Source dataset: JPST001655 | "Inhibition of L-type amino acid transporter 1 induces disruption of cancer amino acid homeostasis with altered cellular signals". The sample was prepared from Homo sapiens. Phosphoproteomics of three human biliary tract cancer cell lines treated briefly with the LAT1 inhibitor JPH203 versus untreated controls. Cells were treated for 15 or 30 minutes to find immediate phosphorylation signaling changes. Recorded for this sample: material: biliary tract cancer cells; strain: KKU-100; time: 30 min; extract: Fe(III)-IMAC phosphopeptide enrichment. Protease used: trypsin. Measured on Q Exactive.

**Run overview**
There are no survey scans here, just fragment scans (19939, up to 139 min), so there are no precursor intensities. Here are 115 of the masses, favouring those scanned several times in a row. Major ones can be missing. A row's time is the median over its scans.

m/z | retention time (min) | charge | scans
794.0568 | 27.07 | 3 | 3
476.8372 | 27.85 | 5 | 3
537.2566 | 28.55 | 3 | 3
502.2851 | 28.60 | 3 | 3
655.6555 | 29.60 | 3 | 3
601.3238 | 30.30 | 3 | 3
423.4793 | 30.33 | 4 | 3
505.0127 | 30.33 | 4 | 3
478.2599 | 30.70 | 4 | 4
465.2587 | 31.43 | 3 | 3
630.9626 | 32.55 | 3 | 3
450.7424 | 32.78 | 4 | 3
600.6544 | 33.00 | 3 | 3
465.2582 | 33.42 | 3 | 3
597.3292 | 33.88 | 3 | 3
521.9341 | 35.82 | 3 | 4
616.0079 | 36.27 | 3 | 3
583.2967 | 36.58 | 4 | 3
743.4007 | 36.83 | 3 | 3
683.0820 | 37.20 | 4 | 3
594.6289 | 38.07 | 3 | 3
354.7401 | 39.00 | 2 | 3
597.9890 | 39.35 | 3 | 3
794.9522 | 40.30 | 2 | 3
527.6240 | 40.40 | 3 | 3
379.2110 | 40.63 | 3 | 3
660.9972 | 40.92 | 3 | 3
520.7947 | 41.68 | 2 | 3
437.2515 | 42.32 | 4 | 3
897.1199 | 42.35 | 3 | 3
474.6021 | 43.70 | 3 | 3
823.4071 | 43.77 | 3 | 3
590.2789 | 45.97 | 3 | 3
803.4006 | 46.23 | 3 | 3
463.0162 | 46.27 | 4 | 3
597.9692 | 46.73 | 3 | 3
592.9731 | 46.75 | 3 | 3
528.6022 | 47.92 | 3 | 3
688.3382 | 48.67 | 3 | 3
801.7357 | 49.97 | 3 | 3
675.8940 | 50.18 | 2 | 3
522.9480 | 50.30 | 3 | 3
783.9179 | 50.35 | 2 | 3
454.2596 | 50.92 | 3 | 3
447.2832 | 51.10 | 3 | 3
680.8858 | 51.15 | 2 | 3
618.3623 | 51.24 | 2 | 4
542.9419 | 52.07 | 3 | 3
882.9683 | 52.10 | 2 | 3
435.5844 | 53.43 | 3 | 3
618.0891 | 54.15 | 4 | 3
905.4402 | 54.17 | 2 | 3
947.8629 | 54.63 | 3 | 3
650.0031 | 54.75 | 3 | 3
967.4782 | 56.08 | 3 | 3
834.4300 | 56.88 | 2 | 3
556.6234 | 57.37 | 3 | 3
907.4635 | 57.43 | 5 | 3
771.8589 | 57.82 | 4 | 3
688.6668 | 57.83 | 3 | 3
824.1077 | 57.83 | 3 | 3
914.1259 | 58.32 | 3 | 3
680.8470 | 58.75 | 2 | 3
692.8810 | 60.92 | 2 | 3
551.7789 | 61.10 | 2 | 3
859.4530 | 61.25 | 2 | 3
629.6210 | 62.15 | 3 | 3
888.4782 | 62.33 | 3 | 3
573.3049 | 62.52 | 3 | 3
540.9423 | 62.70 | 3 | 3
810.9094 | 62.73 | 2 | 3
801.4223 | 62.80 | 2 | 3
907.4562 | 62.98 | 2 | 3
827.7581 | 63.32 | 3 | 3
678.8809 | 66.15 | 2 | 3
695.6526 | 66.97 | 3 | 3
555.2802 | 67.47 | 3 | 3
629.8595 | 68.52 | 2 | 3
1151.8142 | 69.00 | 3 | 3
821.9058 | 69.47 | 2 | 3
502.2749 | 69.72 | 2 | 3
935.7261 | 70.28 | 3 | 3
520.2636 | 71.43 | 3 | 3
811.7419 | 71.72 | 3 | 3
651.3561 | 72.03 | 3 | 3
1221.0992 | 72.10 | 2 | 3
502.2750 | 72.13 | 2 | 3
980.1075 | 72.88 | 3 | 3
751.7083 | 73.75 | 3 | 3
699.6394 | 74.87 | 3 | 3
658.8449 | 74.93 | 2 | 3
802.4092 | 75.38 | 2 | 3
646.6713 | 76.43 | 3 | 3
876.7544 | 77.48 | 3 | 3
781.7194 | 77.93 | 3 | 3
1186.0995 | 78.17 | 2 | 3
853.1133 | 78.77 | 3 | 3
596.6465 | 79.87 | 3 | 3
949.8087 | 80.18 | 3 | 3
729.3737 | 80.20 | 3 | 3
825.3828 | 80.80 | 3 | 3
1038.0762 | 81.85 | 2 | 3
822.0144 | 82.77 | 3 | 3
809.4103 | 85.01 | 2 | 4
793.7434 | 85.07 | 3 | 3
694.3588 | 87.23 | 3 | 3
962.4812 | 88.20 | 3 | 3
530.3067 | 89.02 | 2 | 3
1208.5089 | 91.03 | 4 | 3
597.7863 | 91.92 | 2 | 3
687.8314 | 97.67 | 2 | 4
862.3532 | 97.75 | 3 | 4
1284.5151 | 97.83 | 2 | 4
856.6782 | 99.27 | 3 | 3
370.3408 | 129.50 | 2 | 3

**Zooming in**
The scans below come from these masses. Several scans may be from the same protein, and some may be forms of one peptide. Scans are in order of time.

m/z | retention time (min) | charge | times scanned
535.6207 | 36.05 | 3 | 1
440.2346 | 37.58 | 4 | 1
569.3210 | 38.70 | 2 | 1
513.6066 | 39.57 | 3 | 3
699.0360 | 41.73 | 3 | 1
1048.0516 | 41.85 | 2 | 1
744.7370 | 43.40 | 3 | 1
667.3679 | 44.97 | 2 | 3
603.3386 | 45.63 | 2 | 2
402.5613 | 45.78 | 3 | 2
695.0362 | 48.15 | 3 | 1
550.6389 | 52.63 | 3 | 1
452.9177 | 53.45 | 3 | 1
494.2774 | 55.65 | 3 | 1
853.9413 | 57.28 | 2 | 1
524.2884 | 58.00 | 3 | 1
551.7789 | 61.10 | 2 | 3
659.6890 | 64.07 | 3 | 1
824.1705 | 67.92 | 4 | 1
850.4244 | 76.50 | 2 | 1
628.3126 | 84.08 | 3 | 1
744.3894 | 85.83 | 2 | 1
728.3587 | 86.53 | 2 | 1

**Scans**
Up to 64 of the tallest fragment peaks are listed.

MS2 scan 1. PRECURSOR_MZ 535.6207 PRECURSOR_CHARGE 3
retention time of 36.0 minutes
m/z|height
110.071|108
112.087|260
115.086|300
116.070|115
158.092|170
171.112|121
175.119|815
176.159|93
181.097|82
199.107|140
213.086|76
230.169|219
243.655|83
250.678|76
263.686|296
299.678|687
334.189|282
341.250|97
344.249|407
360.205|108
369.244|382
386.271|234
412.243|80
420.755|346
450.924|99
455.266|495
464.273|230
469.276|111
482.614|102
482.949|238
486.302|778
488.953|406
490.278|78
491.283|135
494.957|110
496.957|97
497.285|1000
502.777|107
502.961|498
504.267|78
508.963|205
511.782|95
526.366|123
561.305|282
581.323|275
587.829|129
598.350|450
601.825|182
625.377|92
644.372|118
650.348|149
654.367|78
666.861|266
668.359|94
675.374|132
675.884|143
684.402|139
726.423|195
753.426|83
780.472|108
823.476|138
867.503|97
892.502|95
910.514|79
Identified fragments:
175.119,y1 +R
486.302,y4 +PTL
243.655,y4++
420.755,y7++ +PTR
386.271,b1 +(tmt)-R
598.350,b3 +PD
299.678,b3++
158.092,y1-NH3
469.276,y4-NH3
625.377,y5-NH3
726.423,y6-NH3
823.476,y7-NH3
412.243,y7-NH3++
455.266,y8-H3PO4++
561.305,y10-H3PO4++
581.323,b3-NH3
334.189,b4-H3PO4++
502.961,parent-H3PO4+++
171.112,internal PT-CO
181.097,internal PT-H2O
199.107,internal PT
213.086,internal PD
112.087,imm(R-NH3)
230.169,intact tag
Possible sequences:
1) (tmt)-RPDS(ph)PTRPTLR, probability 0.99
Source protein: [F-actin]-monooxygenase MICAL3 (MICAL3, Q7RTP6)

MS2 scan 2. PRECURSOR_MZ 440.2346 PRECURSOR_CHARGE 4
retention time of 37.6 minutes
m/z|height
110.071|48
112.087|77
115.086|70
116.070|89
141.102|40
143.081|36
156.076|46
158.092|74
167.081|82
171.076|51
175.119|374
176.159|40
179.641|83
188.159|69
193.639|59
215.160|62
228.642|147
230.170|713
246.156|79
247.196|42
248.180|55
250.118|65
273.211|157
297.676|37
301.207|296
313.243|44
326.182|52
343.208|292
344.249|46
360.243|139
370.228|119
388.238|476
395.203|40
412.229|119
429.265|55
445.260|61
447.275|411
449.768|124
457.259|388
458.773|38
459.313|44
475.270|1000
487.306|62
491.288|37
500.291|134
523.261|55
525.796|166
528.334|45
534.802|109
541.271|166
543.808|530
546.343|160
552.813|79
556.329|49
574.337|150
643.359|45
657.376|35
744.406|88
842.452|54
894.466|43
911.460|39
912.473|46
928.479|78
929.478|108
Identified fragments:
175.119,y1 +R
246.156,y2 +A
343.208,y3 +P
301.207,b1 +(tmt)-A
388.238,b2 +S
475.270,b3 +S
574.337,b4 +V
158.092,y1-NH3
326.182,y3-NH3
412.229,y4-H3PO4
541.271,y5-H3PO4
449.768,y6-H3PO4++
500.291,y7-H3PO4++
543.808,y8-H3PO4++
370.228,b2-H2O
457.259,b3-H2O
556.329,b4-H2O
643.359,b5-H2O
744.406,b6-H2O
273.211,a1
360.243,a2
447.275,a3
546.343,a4
459.313,internal TK(tmt)
487.306,internal K(tmt)E
112.087,imm(R-NH3)
230.170,intact tag
Possible sequences:
1) (tmt)-ASSVSTK(tmt)ES(ph)PAR, probability 0.98
Source protein: Treacle protein (TCOF1, Q13428)

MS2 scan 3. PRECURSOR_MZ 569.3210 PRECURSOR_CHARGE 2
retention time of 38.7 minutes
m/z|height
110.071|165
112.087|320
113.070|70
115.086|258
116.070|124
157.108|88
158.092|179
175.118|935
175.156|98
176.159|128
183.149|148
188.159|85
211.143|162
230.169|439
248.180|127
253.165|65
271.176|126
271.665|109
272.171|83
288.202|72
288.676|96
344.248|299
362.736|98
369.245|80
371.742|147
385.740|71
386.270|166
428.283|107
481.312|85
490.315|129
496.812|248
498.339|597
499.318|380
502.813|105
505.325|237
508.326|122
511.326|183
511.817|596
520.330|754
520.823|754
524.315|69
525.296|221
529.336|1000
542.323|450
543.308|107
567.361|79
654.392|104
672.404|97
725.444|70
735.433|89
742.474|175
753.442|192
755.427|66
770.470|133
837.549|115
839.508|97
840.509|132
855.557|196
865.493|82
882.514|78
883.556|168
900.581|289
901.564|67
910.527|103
Identified fragments:
175.118,y1 +R
288.202,y2 +L
498.339,y4 +PL
386.270,b1 +(tmt)-R
157.108,y1-H2O
158.092,y1-NH3
271.176,y2-NH3
481.312,y4-NH3
567.361,y5-H3PO4
654.392,y6-H3PO4
542.323,b3-H3PO4
520.330,parent-H3PO4++
112.087,imm(R-NH3)
230.169,intact tag
Possible sequences:
1) (tmt)-RSS(ph)PLLR, probability 0.95
Source protein: Histone deacetylase 9 (HDAC9, Q9UKV0) (or a close relative)

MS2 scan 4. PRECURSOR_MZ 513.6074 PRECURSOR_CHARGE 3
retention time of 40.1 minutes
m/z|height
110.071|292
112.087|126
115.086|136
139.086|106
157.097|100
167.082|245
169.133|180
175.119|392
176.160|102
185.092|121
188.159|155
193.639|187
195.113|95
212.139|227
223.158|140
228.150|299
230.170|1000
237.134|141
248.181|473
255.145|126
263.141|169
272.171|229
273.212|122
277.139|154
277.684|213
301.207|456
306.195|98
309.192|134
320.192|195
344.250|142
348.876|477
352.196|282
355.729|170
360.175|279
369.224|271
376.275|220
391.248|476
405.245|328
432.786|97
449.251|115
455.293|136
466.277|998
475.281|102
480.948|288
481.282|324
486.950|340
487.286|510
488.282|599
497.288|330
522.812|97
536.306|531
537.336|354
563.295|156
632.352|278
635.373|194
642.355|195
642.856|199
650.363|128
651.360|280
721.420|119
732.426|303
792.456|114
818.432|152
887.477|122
Identified fragments:
175.119,y1 +R
272.171,y2 +P
369.224,y3 +P
466.277,y4 +P
301.207,b1 +(tmt)-A
277.684,b3++ +PR
405.245,b6++ +PSA
255.145,y2-NH3
352.196,y3-NH3
449.251,y4-NH3
632.352,y6-H3PO4
887.477,y9-H3PO4
537.336,b3-NH3
721.420,b5-NH3
792.456,b6-NH3
488.282,b8-H3PO4++
273.212,a1
480.948,parent-H3PO4+++
112.087,imm(R-NH3)
230.170,intact tag
481.282,parent-H3PO4+++ isotope
Possible sequences:
1) (tmt)-APRPSAPS(ph)PPPR, probability 0.99
Source protein: LysM and putative peptidoglycan-binding domain-containing protein 2 (LYSMD2, Q8IV50)

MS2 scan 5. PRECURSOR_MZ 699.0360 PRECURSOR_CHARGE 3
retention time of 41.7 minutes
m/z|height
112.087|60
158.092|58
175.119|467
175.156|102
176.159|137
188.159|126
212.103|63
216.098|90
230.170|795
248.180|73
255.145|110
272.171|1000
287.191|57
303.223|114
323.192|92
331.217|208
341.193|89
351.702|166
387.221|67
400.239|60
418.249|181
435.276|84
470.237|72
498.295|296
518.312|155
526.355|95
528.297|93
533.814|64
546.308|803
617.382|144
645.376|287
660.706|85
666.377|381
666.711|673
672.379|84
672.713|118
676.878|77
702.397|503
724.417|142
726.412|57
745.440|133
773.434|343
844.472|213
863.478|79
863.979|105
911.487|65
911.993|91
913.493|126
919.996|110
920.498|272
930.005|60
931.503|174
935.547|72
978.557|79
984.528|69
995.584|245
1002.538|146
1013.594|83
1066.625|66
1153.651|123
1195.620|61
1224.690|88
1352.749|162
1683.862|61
Identified fragments:
175.119,y1 +R
272.171,y2 +P
331.217,b1 +(tmt)-T
418.249,b2 +S
546.308,b3 +Q
645.376,b4 +V
702.397,b5 +G
773.434,b6 +A
844.472,b7 +A
931.503,b8 +S
1002.538,b9 +A
158.092,y1-NH3
255.145,y2-NH3
341.193,y3-H3PO4
470.237,y4-H3PO4
995.584,y7-H3PO4
498.295,y7-H3PO4++
1066.625,y8-H3PO4
533.814,y8-H3PO4++
1153.651,y9-H3PO4
1224.690,y10-H3PO4
1352.749,y12-H3PO4
676.878,y12-H3PO4++
726.412,y13-H3PO4++
400.239,b2-H2O
528.297,b3-H2O
913.493,b8-H2O
984.528,b9-H2O
863.478,b14-H3PO4++
303.223,a1
518.312,a3
617.382,a4
745.440,a6
666.377,parent-H3PO4+++
216.098,internal SQ
526.355,internal PAK(tmt)
112.087,imm(R-NH3)
230.170,intact tag
666.711,parent-H3PO4+++ isotope
863.979,b14-H3PO4++ isotope
Possible sequences:
1) (tmt)-TSQVGAASAPAK(tmt)ES(ph)PR, probability 0.99
Source protein: Treacle protein (TCOF1, Q13428)

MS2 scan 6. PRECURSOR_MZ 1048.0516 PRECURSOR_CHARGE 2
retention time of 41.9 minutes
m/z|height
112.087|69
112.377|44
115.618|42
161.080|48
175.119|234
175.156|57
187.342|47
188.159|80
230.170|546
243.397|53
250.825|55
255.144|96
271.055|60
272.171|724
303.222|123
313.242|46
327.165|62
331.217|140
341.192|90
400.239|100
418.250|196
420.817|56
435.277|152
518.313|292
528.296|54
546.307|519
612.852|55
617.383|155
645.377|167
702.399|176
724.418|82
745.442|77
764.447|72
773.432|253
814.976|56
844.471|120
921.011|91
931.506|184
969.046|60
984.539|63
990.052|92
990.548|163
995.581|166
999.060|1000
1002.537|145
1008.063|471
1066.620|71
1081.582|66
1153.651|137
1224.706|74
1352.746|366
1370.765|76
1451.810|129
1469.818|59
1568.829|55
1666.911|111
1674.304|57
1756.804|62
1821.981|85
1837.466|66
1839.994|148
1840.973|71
The same neutral mass as scan 5, in a different charge state and at about the same time. Shared peaks include scan 5's b4, b5, b6, b7, b8, b9, y1 and y2.
Identified fragments:
175.119,y1 +R
272.171,y2 +P
331.217,b1 +(tmt)-T
418.250,b2 +S
546.307,b3 +Q
645.377,b4 +V
702.399,b5 +G
773.432,b6 +A
844.471,b7 +A
931.506,b8 +S
1002.537,b9 +A
764.447,b12++ +PAK(tmt)
255.144,y2-NH3
341.192,y3-H3PO4
995.581,y7-H3PO4
1066.620,y8-H3PO4
1153.651,y9-H3PO4
612.852,y10-H3PO4++
1352.746,y12-H3PO4
1451.810,y13-H3PO4
1666.911,y15-H3PO4
400.239,b2-H2O
528.296,b3-H2O
984.539,b9-H2O
1081.582,b10-H2O
303.222,a1
518.313,a3
617.383,a4
745.442,a6
999.060,parent-H3PO4++
327.165,internal ASAP
112.087,imm(R-NH3)
230.170,intact tag
Possible sequences:
1) (tmt)-TSQVGAASAPAK(tmt)ES(ph)PR, probability 0.99
Source protein: Treacle protein (TCOF1, Q13428)

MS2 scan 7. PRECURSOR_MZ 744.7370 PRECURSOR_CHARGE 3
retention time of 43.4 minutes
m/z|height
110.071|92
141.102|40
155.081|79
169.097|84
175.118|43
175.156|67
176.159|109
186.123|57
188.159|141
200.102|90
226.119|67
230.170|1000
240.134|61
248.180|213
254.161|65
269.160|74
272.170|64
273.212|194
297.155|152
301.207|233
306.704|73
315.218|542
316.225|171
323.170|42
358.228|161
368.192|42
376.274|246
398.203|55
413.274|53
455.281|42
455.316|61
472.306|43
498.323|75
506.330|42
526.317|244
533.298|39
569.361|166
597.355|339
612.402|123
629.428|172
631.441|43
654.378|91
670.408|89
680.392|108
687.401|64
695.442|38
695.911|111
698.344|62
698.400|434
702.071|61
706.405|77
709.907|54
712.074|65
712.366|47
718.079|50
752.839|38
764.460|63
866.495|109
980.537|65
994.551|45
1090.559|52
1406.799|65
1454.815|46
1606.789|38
Identified fragments:
376.274,y1 +K(tmt)
629.428,y3 +PR
315.218,y3++
301.207,b1 +(tmt)-A
358.228,b2 +G
455.281,b3 +P
526.317,b4 +A
597.355,b5 +A
698.400,b6 +T
866.495,b8 +PA
994.551,b9 +Q
612.402,y3-NH3
306.704,y3-NH3++
680.392,b6-H2O
273.212,a1
498.323,a4
569.361,a5
670.408,a6
712.074,parent-H3PO4+++
141.102,internal PA-CO
155.081,internal GP
169.097,internal PA
200.102,internal AQ
226.119,internal GPA
240.134,internal PAA
254.161,internal PR
297.155,internal PAQ
368.192,internal PAQA
398.203,internal TPAQ
230.170,intact tag
Possible sequences:
1) (tmt)-AGPAATPAQAQAAST(ph)PRK(tmt), probability 0.90
2) (tmt)-AGPAATPAQAQAAS(ph)TPRK(tmt), probability 0.05
The peaks do not settle the modification site.
Source protein: Treacle protein (TCOF1, Q13428)

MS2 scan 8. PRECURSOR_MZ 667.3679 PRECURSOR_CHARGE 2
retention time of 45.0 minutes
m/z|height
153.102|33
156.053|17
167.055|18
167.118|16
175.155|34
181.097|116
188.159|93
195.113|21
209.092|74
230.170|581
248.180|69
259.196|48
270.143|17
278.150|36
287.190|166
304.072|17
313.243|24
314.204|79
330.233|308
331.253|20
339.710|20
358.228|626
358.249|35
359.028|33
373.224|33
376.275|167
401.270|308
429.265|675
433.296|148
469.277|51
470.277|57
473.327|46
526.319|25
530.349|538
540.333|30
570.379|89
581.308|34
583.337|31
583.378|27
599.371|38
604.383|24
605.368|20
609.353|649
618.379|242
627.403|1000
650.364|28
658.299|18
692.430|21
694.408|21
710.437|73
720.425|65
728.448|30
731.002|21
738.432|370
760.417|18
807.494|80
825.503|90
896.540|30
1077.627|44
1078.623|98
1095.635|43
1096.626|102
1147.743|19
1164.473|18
Identified fragments:
376.275,y1 +K(tmt)
433.296,y2 +G
530.349,y3 +P
627.403,y4 +P
314.204,y4++
287.190,b1 +(tmt)-G
358.228,b2 +A
429.265,b3 +A
526.319,b4 +P
710.437,y5-H3PO4
807.494,y6-H3PO4
609.353,b5-H3PO4
259.196,a1
330.233,a2
401.270,a3
618.379,parent-H3PO4++
167.118,internal PP-CO
195.113,internal PP
230.170,intact tag
Possible sequences:
1) (tmt)-GAAPT(ph)PPGK(tmt), probability 0.99
Source protein: Treacle protein (TCOF1, Q13428)

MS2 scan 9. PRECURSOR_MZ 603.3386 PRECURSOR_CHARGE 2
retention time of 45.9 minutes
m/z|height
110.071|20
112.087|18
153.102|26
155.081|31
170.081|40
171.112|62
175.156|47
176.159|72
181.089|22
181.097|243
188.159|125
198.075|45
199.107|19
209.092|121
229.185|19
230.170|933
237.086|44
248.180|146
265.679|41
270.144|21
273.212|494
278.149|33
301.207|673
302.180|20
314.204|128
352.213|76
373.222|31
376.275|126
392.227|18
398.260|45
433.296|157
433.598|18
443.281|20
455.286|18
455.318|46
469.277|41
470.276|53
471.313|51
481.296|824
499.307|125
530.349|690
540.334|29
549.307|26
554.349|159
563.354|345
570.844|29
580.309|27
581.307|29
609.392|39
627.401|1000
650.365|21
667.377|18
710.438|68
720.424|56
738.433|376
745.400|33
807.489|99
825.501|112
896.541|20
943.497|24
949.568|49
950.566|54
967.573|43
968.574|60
Against scan 8, the neutral mass is about 128.06 Da lighter. Shared peaks include scan 8's y1, y2, y3, y4 and y4++. Moved by the same mass: that scan's b3 to 301.207 (b1 here), b4 to 398.260 (b2 here).
Identified fragments:
376.275,y1 +K(tmt)
433.296,y2 +G
530.349,y3 +P
627.401,y4 +P
314.204,y4++
301.207,b1 +(tmt)-A
398.260,b2 +P
609.392,y4-H2O
710.438,y5-H3PO4
807.489,y6-H3PO4
481.296,b3-H3PO4
273.212,a1
554.349,parent-H3PO4++
155.081,internal PG
230.170,intact tag
Possible sequences:
1) (tmt)-APT(ph)PPGK(tmt), probability 0.99
Source protein: Treacle protein (TCOF1, Q13428) (or a close relative)

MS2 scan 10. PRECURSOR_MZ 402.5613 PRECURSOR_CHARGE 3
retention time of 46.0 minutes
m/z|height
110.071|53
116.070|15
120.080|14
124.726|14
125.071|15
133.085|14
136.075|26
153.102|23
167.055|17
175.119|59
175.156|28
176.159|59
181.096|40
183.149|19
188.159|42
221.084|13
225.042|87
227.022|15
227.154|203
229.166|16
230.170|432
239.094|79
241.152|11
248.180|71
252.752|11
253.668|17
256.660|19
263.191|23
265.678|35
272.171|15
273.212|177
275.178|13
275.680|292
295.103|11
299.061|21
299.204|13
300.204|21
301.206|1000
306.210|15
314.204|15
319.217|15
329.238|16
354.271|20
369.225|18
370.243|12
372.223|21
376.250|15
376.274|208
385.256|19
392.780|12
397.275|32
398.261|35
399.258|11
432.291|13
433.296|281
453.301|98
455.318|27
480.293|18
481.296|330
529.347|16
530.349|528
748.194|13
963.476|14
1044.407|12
The same neutral mass as scan 9, in a different charge state and at about the same time. The peaks in common include scan 9's b1, b2, y1, y2, y3 and y4++.
Identified fragments:
376.274,y1 +K(tmt)
433.296,y2 +G
530.349,y3 +P
265.678,y3++
314.204,y4++ +P
301.206,b1 +(tmt)-A
398.261,b2 +P
481.296,b3-H3PO4
273.212,a1
230.170,intact tag
Possible sequences:
1) (tmt)-APT(ph)PPGK(tmt), probability 0.99
Source protein: Treacle protein (TCOF1, Q13428) (or a close relative)

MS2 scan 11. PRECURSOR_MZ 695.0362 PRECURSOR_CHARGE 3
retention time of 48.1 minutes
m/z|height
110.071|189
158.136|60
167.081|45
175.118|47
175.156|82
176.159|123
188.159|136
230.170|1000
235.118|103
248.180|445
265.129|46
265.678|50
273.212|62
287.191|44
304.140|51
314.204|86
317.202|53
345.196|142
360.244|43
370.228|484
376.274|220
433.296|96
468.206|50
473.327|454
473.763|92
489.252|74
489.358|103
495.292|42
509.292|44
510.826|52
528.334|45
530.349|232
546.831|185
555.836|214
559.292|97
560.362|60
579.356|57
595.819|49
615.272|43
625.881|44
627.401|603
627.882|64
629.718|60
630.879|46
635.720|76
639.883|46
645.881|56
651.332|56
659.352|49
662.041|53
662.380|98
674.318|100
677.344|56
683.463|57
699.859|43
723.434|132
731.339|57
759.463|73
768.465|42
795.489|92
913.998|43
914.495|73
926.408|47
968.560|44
Identified fragments:
376.274,y1 +K(tmt)
433.296,y2 +G
530.349,y3 +P
265.678,y3++
627.401,y4 +P
314.204,y4++
795.489,y6 +PA
287.191,b1 +(tmt)-G
468.206,b2 +T(ph)
759.463,y12-H3PO4++
370.228,b2-H3PO4
595.819,b8-H3PO4++
662.380,parent-H3PO4+++
230.170,intact tag
Possible sequences:
1) (tmt)-GT(ph)PGK(tmt)GAT(ph)PAPPGK(tmt), probability 0.99
Source protein: Treacle protein (TCOF1, Q13428)

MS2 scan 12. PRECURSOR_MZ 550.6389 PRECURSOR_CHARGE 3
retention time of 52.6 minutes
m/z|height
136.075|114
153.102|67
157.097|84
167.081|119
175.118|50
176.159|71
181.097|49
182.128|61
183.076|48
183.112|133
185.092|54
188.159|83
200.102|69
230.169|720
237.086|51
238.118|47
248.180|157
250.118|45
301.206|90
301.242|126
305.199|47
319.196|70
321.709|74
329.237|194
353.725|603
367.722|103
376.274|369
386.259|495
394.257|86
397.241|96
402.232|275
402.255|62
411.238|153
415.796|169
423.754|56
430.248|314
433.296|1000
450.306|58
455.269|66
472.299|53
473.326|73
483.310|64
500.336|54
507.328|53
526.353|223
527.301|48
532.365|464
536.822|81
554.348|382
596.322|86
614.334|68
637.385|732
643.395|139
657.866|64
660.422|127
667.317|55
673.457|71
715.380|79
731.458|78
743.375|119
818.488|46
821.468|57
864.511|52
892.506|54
Identified fragments:
376.274,y1 +K(tmt)
433.296,y2 +G
532.365,y3 +V
660.422,y4 +Q
731.458,y5 +A
818.488,y6 +S
329.237,b1 +(tmt)-V
386.259,b2 +G
483.310,b3 +P
554.348,b4 +A
643.395,y4-NH3
637.385,b5-H3PO4
821.468,b7-H3PO4
892.506,b8-H3PO4
301.242,a1
526.353,a4
157.097,internal VG
167.081,internal PS-H2O
185.092,internal PS
200.102,internal AQ
230.169,intact tag
Possible sequences:
1) (tmt)-VGPAT(ph)PSAQVGK(tmt), probability 0.99
Source protein: Treacle protein (TCOF1, Q13428)

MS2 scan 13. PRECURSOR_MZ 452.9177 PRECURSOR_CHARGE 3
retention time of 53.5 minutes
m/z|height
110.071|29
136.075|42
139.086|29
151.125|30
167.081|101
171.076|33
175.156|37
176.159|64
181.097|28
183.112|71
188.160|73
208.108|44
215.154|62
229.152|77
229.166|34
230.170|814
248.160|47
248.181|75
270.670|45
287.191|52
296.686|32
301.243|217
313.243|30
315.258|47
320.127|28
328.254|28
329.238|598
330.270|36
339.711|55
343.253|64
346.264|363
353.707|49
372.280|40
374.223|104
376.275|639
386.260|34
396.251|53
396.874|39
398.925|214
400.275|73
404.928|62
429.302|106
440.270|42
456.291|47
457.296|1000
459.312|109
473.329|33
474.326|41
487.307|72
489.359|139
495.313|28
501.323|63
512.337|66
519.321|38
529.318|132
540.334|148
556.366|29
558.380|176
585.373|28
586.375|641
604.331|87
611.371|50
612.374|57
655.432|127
Identified fragments: no ion series assigned
Possible sequences: no reliable match

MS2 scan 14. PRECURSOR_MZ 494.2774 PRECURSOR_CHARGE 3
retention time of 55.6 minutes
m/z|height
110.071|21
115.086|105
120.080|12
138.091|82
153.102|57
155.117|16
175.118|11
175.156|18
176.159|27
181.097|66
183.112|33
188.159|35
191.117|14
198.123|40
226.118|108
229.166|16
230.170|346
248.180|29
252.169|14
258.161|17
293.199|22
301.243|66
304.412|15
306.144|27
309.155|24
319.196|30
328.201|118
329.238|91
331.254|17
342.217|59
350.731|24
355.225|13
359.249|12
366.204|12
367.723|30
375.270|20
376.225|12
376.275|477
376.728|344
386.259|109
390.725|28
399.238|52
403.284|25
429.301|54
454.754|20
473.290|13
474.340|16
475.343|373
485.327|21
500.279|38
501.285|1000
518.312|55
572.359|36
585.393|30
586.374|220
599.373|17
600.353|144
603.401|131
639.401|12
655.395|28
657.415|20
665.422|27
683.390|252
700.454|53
Identified fragments:
376.275,y1 +K(tmt)
475.343,y2 +V
603.401,y3 +Q
700.454,y4 +P
350.731,y4++
329.238,b1 +(tmt)-V
386.259,b2 +G
501.285,b3 +D
600.353,b4 +V
359.249,y1-NH3
585.393,y3-H2O
586.374,y3-NH3
342.217,y4-NH3++
683.390,b5-H3PO4
301.243,a1
473.290,a3
572.359,a4
198.123,internal PQ-CO
226.118,internal PQ
230.170,intact tag
Possible sequences:
1) (tmt)-VGDVT(ph)PQVK(tmt), probability 0.99
Source protein: Treacle protein (TCOF1, Q13428)

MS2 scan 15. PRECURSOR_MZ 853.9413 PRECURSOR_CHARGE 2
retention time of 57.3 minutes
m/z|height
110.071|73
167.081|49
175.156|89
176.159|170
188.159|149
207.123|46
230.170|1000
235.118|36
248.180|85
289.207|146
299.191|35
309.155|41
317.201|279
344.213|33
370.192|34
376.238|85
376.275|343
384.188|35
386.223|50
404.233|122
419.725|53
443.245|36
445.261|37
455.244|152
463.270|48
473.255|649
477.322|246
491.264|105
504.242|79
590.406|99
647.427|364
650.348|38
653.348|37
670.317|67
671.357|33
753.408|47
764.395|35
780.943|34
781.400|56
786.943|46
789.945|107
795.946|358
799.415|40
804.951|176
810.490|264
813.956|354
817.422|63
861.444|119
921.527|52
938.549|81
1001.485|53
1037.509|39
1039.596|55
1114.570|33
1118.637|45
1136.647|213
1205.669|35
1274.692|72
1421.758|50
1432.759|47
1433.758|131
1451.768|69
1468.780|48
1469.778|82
Identified fragments:
376.275,y1 +K(tmt)
477.322,y2 +T
590.406,y3 +L
647.427,y4 +G
810.490,y5 +Y
938.549,y6 +Q
1039.596,y7 +T
1136.647,y8 +P
317.201,b1 +(tmt)-S
404.233,b2 +S
921.527,y6-NH3
1118.637,y8-H2O
1205.669,y9-H3PO4
386.223,b2-H2O
473.255,b3-H3PO4
671.357,b5-H3PO4
799.415,b6-H3PO4
289.207,a1
376.238,a2
804.951,parent-H3PO4++
230.170,intact tag
Possible sequences:
1) (tmt)-SSS(ph)PTQYGLTK(tmt), probability 0.98
Source protein: Mitogen-activated protein kinase kinase kinase 20 (MAP3K20, Q9NYL2)

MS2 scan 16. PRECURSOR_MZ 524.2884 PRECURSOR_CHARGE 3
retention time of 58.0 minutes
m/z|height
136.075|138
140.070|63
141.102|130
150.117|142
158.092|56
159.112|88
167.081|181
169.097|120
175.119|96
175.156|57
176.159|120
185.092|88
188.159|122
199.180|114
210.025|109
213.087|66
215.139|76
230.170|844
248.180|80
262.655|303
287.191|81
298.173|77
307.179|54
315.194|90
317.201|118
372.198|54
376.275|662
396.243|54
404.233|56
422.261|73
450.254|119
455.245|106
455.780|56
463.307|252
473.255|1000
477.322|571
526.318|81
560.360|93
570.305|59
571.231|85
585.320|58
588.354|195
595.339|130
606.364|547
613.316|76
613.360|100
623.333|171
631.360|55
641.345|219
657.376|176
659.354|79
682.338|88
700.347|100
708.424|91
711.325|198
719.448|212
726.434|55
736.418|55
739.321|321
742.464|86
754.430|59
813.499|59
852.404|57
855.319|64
Identified fragments:
376.275,y1 +K(tmt)
477.322,y2 +T
606.364,y3 +E
719.448,y4 +I
317.201,b1 +(tmt)-S
404.233,b2 +S
571.231,b3 +S(ph)
739.321,b5 +PA
852.404,b6 +L
588.354,y3-H2O
473.255,b3-H3PO4
570.305,b4-H3PO4
641.345,b5-H3PO4
754.430,b6-H3PO4
711.325,a5
141.102,internal PA-CO
169.097,internal PA
230.170,intact tag
Possible sequences:
1) (tmt)-SSS(ph)PALIETK(tmt), probability 0.95
Source protein: Adenylate cyclase type 3 (ADCY3, O60266)

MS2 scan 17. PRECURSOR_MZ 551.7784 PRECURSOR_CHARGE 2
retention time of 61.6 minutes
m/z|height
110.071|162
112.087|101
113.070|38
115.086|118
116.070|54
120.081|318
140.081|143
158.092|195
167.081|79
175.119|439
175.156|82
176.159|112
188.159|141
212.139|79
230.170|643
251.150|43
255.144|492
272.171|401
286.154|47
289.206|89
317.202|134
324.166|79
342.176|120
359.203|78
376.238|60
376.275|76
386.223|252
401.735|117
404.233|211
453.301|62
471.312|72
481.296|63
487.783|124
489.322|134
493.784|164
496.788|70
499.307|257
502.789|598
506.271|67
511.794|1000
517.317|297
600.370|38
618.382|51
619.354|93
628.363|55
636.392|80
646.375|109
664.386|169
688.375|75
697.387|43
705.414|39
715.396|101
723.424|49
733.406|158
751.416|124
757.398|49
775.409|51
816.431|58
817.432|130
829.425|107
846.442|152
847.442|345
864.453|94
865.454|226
Identified fragments:
175.119,y1 +R
272.171,y2 +P
359.203,y3 +S
506.271,y4 +F
619.354,y5 +L
317.202,b1 +(tmt)-S
158.092,y1-NH3
255.144,y2-NH3
342.176,y3-NH3
688.375,y6-H3PO4
386.223,b2-H3PO4
499.307,b3-H3PO4
646.375,b4-H3PO4
733.406,b5-H3PO4
289.206,a1
502.789,parent-H3PO4++
112.087,imm(R-NH3)
120.081,imm(F)
230.170,intact tag
Possible sequences:
1) (tmt)-SS(ph)LFSPR, probability 0.90
2) (tmt)-SSLFS(ph)PR, probability 0.10
The peaks do not settle the modification site.
Source protein: [F-actin]-monooxygenase MICAL3 (MICAL3, Q7RTP6)

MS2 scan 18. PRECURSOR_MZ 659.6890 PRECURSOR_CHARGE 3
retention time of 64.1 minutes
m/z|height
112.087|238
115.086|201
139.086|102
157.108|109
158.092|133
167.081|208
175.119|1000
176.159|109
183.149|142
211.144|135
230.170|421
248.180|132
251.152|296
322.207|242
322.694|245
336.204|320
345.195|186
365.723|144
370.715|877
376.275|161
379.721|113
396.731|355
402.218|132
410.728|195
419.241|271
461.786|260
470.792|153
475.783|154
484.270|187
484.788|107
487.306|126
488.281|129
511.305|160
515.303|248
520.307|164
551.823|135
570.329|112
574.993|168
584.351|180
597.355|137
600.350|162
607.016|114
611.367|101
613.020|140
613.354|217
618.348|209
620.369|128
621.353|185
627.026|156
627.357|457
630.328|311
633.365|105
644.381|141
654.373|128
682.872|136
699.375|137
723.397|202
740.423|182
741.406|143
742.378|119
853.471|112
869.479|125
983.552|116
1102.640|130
Identified fragments:
175.119,y1 +R
644.381,y5
322.694,y5++
570.329,y10++
345.195,b1 +(tmt)-D
251.152,b2++ +R
336.204,b4++ +LG
157.108,y1-H2O
158.092,y1-NH3
627.357,y5-NH3
742.378,y6-NH3
484.270,b2-NH3
597.355,b3-NH3
654.373,b4-NH3
740.423,b5-H3PO4
370.715,b5-H3PO4++
419.241,b6-H3PO4++
475.783,b7-H3PO4++
511.305,b8-H3PO4++
618.348,b10-H3PO4++
682.872,b11-H3PO4++
627.026,parent-H3PO4+++
183.149,internal PL-CO
211.144,internal PL
112.087,imm(R-NH3)
230.170,intact tag
Possible sequences:
1) (tmt)-DRLGS(ph)PLAVDEALRR, probability 0.99
Source protein: [F-actin]-monooxygenase MICAL3 (MICAL3, Q7RTP6)

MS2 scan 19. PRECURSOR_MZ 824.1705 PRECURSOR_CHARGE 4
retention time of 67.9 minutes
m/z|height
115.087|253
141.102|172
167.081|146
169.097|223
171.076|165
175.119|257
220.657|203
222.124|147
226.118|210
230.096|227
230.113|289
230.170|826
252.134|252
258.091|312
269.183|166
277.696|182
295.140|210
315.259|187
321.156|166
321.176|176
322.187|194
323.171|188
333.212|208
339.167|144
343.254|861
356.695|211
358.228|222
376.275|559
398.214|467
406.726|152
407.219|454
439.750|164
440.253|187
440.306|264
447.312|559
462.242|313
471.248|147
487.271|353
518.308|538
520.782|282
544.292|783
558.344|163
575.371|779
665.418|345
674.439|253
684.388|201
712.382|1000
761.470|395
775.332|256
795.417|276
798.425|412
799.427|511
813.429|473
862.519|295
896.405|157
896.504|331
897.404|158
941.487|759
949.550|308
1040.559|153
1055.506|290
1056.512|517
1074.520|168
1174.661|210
Identified fragments:
376.275,y1 +K(tmt)
447.312,y2 +A
575.371,y3 +Q
674.439,y4 +V
761.470,y5 +S
862.519,y6 +T
949.550,y7 +S
1174.661,y9 +PQ
358.228,b1 +(tmt)-Q
487.271,b2 +E
544.292,b3 +G
712.382,b5 +PA
813.429,b6 +T
941.487,b7 +Q
1040.559,b8 +V
558.344,y3-NH3
795.417,b6-H2O
684.388,a5
226.118,internal GPA
230.170,intact tag
Possible sequences:
1) (tmt)-QEGPATQVDS(ph)AVGTLPATSPQSTSVQAK(tmt), probability 0.50
2) (tmt)-QEGPATQVDSAVGTLPATS(ph)PQSTSVQAK(tmt), probability 0.35
3) (tmt)-QEGPATQVDSAVGT(ph)LPATSPQSTSVQAK(tmt), probability 0.10
4) (tmt)-QEGPATQVDSAVGTLPAT(ph)SPQSTSVQAK(tmt), probability 0.05
The peaks do not settle the modification site.
Source protein: a variant or close relative of Treacle protein (TCOF1, Q13428)

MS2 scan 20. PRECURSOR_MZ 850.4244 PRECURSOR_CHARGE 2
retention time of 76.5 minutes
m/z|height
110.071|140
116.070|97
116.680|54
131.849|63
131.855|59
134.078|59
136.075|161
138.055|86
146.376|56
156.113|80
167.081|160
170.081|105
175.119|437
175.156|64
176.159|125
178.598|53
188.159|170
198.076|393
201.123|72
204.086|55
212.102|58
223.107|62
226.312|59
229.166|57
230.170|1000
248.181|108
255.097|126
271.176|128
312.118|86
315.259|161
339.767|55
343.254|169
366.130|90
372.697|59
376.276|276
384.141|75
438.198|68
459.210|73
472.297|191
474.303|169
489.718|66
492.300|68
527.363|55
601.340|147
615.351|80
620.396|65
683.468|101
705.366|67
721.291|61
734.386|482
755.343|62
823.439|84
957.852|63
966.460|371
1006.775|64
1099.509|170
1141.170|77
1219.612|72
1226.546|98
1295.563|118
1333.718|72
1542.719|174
Identified fragments:
175.119,y1 +R
474.303,y4 +SVL
734.386,y6 +ME
1099.509,y9 +SYD
343.254,b1 +(tmt)-L
472.297,b2 +E
601.340,b3 +E
966.460,b6 +SYD
1226.546,b8 +ME
271.176,y2-NH3
1295.563,b9-H2O
315.259,a1
366.130,internal SYD
136.075,imm(Y)
230.170,intact tag
Possible sequences:
1) (tmt)-LEESYDMESVLR, probability 0.99
Source protein: Serpin B6 (SERPINB6, P35237)

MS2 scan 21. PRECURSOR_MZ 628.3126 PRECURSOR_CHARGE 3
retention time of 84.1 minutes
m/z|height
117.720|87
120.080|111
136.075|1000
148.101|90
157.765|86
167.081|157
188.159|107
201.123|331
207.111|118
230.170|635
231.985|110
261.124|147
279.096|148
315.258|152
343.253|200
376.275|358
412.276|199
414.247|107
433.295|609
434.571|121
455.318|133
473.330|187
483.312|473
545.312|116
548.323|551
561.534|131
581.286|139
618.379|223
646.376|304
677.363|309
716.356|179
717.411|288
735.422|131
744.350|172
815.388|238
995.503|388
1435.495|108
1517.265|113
Identified fragments:
376.275,y1 +K(tmt)
433.295,y2 +G
548.323,y3 +D
677.363,y4 +E
343.253,b1 +(tmt)-L
581.286,b3 +S(ph)A
744.350,b4 +Y
815.388,b5 +A
412.276,b2-H3PO4
483.312,b3-H3PO4
646.376,b4-H3PO4
717.411,b5-H3PO4
995.503,b7-H3PO4
315.258,a1
716.356,a4
279.096,internal YD
136.075,imm(Y)
230.170,intact tag
Possible sequences:
1) (tmt)-LS(ph)AYAYDIEDGK(tmt), probability 0.99
Source protein: [F-actin]-monooxygenase MICAL3 (MICAL3, Q7RTP6)

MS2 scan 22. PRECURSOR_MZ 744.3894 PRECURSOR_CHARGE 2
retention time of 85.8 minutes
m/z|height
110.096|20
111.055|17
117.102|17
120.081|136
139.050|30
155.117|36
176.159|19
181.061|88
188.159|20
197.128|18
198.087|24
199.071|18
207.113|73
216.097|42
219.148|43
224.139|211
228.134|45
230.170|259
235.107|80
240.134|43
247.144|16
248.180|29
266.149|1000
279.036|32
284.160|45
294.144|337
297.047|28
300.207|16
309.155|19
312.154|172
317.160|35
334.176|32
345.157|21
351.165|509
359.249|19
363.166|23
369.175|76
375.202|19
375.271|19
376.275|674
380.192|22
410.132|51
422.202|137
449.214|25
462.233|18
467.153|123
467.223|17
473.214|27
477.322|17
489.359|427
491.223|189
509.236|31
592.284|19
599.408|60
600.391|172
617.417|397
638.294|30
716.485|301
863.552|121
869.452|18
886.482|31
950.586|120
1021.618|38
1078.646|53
Identified fragments:
376.275,y1 +K(tmt)
489.359,y2 +I
617.417,y3 +Q
716.485,y4 +V
863.552,y5 +F
950.586,y6 +S
1021.618,y7 +A
1078.646,y8 +G
297.047,b2 +(ac)-SS(ph)
410.132,b3 +L
467.153,b4 +G
359.249,y1-NH3
599.408,y3-H2O
600.391,y3-NH3
199.071,b2-H3PO4
279.036,b2-H2O
312.154,b3-H3PO4
369.175,b4-H3PO4
198.087,internal GAS-H2O
207.113,internal SF-CO
216.097,internal GAS
219.148,internal FV-CO
228.134,internal VQ
235.107,internal SF
247.144,internal FV
334.176,internal SFV
363.166,internal GASF
375.202,internal FVQ
462.233,internal SFVQ
120.081,imm(F)
230.170,intact tag
Possible sequences:
1) (ac)-SS(ph)LGASFVQIK(tmt), probability 0.70
2) (ac)-S(ph)SLGASFVQIK(tmt), probability 0.25
The peaks do not settle the modification site.
Source protein: Mitogen-activated protein kinase kinase kinase 20 (MAP3K20, Q9NYL2)

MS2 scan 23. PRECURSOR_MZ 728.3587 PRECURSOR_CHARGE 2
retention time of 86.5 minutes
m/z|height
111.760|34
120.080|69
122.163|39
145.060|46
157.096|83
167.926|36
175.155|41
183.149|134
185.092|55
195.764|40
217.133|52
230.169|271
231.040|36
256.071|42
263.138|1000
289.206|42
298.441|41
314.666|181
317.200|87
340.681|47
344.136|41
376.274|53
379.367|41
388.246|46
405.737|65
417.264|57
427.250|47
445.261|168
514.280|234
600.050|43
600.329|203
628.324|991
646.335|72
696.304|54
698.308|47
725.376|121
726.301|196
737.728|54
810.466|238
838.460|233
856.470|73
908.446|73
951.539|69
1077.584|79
Identified fragments:
263.138,y2 +PF
317.200,b1 +(tmt)-S
445.261,b2 +Q
726.301,b4 +S(ph)N
427.250,b2-H2O
514.280,b3-H3PO4
628.324,b4-H3PO4
725.376,b5-H3PO4
838.460,b6-H3PO4
951.539,b7-H3PO4
289.206,a1
417.264,a2
698.308,a4
145.060,internal GS
157.096,internal SP-CO
185.092,internal SP
120.080,imm(F)
230.169,intact tag
Possible sequences:
1) (tmt)-SQS(ph)NPILGSPF, probability 0.99
Source protein: Mitogen-activated protein kinase kinase kinase 20 (MAP3K20, Q9NYL2)

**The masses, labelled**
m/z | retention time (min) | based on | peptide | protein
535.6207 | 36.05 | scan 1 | (tmt)-RPDS(ph)PTRPTLR | MICAL3
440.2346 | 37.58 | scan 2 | (tmt)-ASSVSTK(tmt)ES(ph)PAR | TCOF1
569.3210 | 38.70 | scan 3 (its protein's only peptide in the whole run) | (tmt)-RSS(ph)PLLR | HDAC9 (or a close relative) (rests on one peptide)
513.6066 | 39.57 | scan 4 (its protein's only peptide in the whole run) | (tmt)-APRPSAPS(ph)PPPR | LYSMD2 (rests on one peptide)
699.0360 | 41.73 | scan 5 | (tmt)-TSQVGAASAPAK(tmt)ES(ph)PR | TCOF1
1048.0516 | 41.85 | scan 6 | (tmt)-TSQVGAASAPAK(tmt)ES(ph)PR | TCOF1
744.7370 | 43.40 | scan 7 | (tmt)-AGPAATPAQAQAAST(ph)PRK(tmt) (site uncertain) | TCOF1
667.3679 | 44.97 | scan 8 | (tmt)-GAAPT(ph)PPGK(tmt) | TCOF1
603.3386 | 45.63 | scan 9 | (tmt)-APT(ph)PPGK(tmt) | TCOF1 (or a close relative)
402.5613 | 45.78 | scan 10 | (tmt)-APT(ph)PPGK(tmt) | TCOF1 (or a close relative)
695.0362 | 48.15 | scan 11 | (tmt)-GT(ph)PGK(tmt)GAT(ph)PAPPGK(tmt) | TCOF1
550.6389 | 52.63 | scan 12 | (tmt)-VGPAT(ph)PSAQVGK(tmt) | TCOF1
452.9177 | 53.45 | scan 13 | unknown | -
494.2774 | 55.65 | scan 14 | (tmt)-VGDVT(ph)PQVK(tmt) | TCOF1
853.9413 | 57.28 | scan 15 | (tmt)-SSS(ph)PTQYGLTK(tmt) | MAP3K20
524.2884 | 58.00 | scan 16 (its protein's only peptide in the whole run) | (tmt)-SSS(ph)PALIETK(tmt) | ADCY3 (rests on one peptide)
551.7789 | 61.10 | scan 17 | (tmt)-SS(ph)LFSPR (site uncertain) | MICAL3
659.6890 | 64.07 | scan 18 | (tmt)-DRLGS(ph)PLAVDEALRR | MICAL3
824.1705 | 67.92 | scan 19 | (tmt)-QEGPATQVDS(ph)AVGTLPATSPQSTSVQAK(tmt) (site uncertain) | a variant or close relative of TCOF1
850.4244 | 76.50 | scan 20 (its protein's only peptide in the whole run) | (tmt)-LEESYDMESVLR | SERPINB6 (rests on one peptide)
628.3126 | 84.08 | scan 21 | (tmt)-LS(ph)AYAYDIEDGK(tmt) | MICAL3
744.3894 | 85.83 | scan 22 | (ac)-SS(ph)LGASFVQIK(tmt) (site uncertain) | MAP3K20
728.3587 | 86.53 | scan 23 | (tmt)-SQS(ph)NPILGSPF | MAP3K20

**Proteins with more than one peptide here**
- Scans 1, 17, 18 and 21: 4 peptides of [F-actin]-monooxygenase MICAL3 (MICAL3, Q7RTP6). These scans cover residues 800-811, 1306-1320, 1646-1656 and 1700-1706 of its 2002 residues.
- Scans 2, 5, 6, 7, 8, 9, 10, 11, 12, 14 and 19: 9 peptides of Treacle protein (TCOF1, Q13428) or of its close relatives.
- Scans 15, 22 and 23: 3 peptides of Mitogen-activated protein kinase kinase kinase 20 (MAP3K20, Q9NYL2). These scans cover residues 2-12, 591-601 and 635-645 of its 800 residues.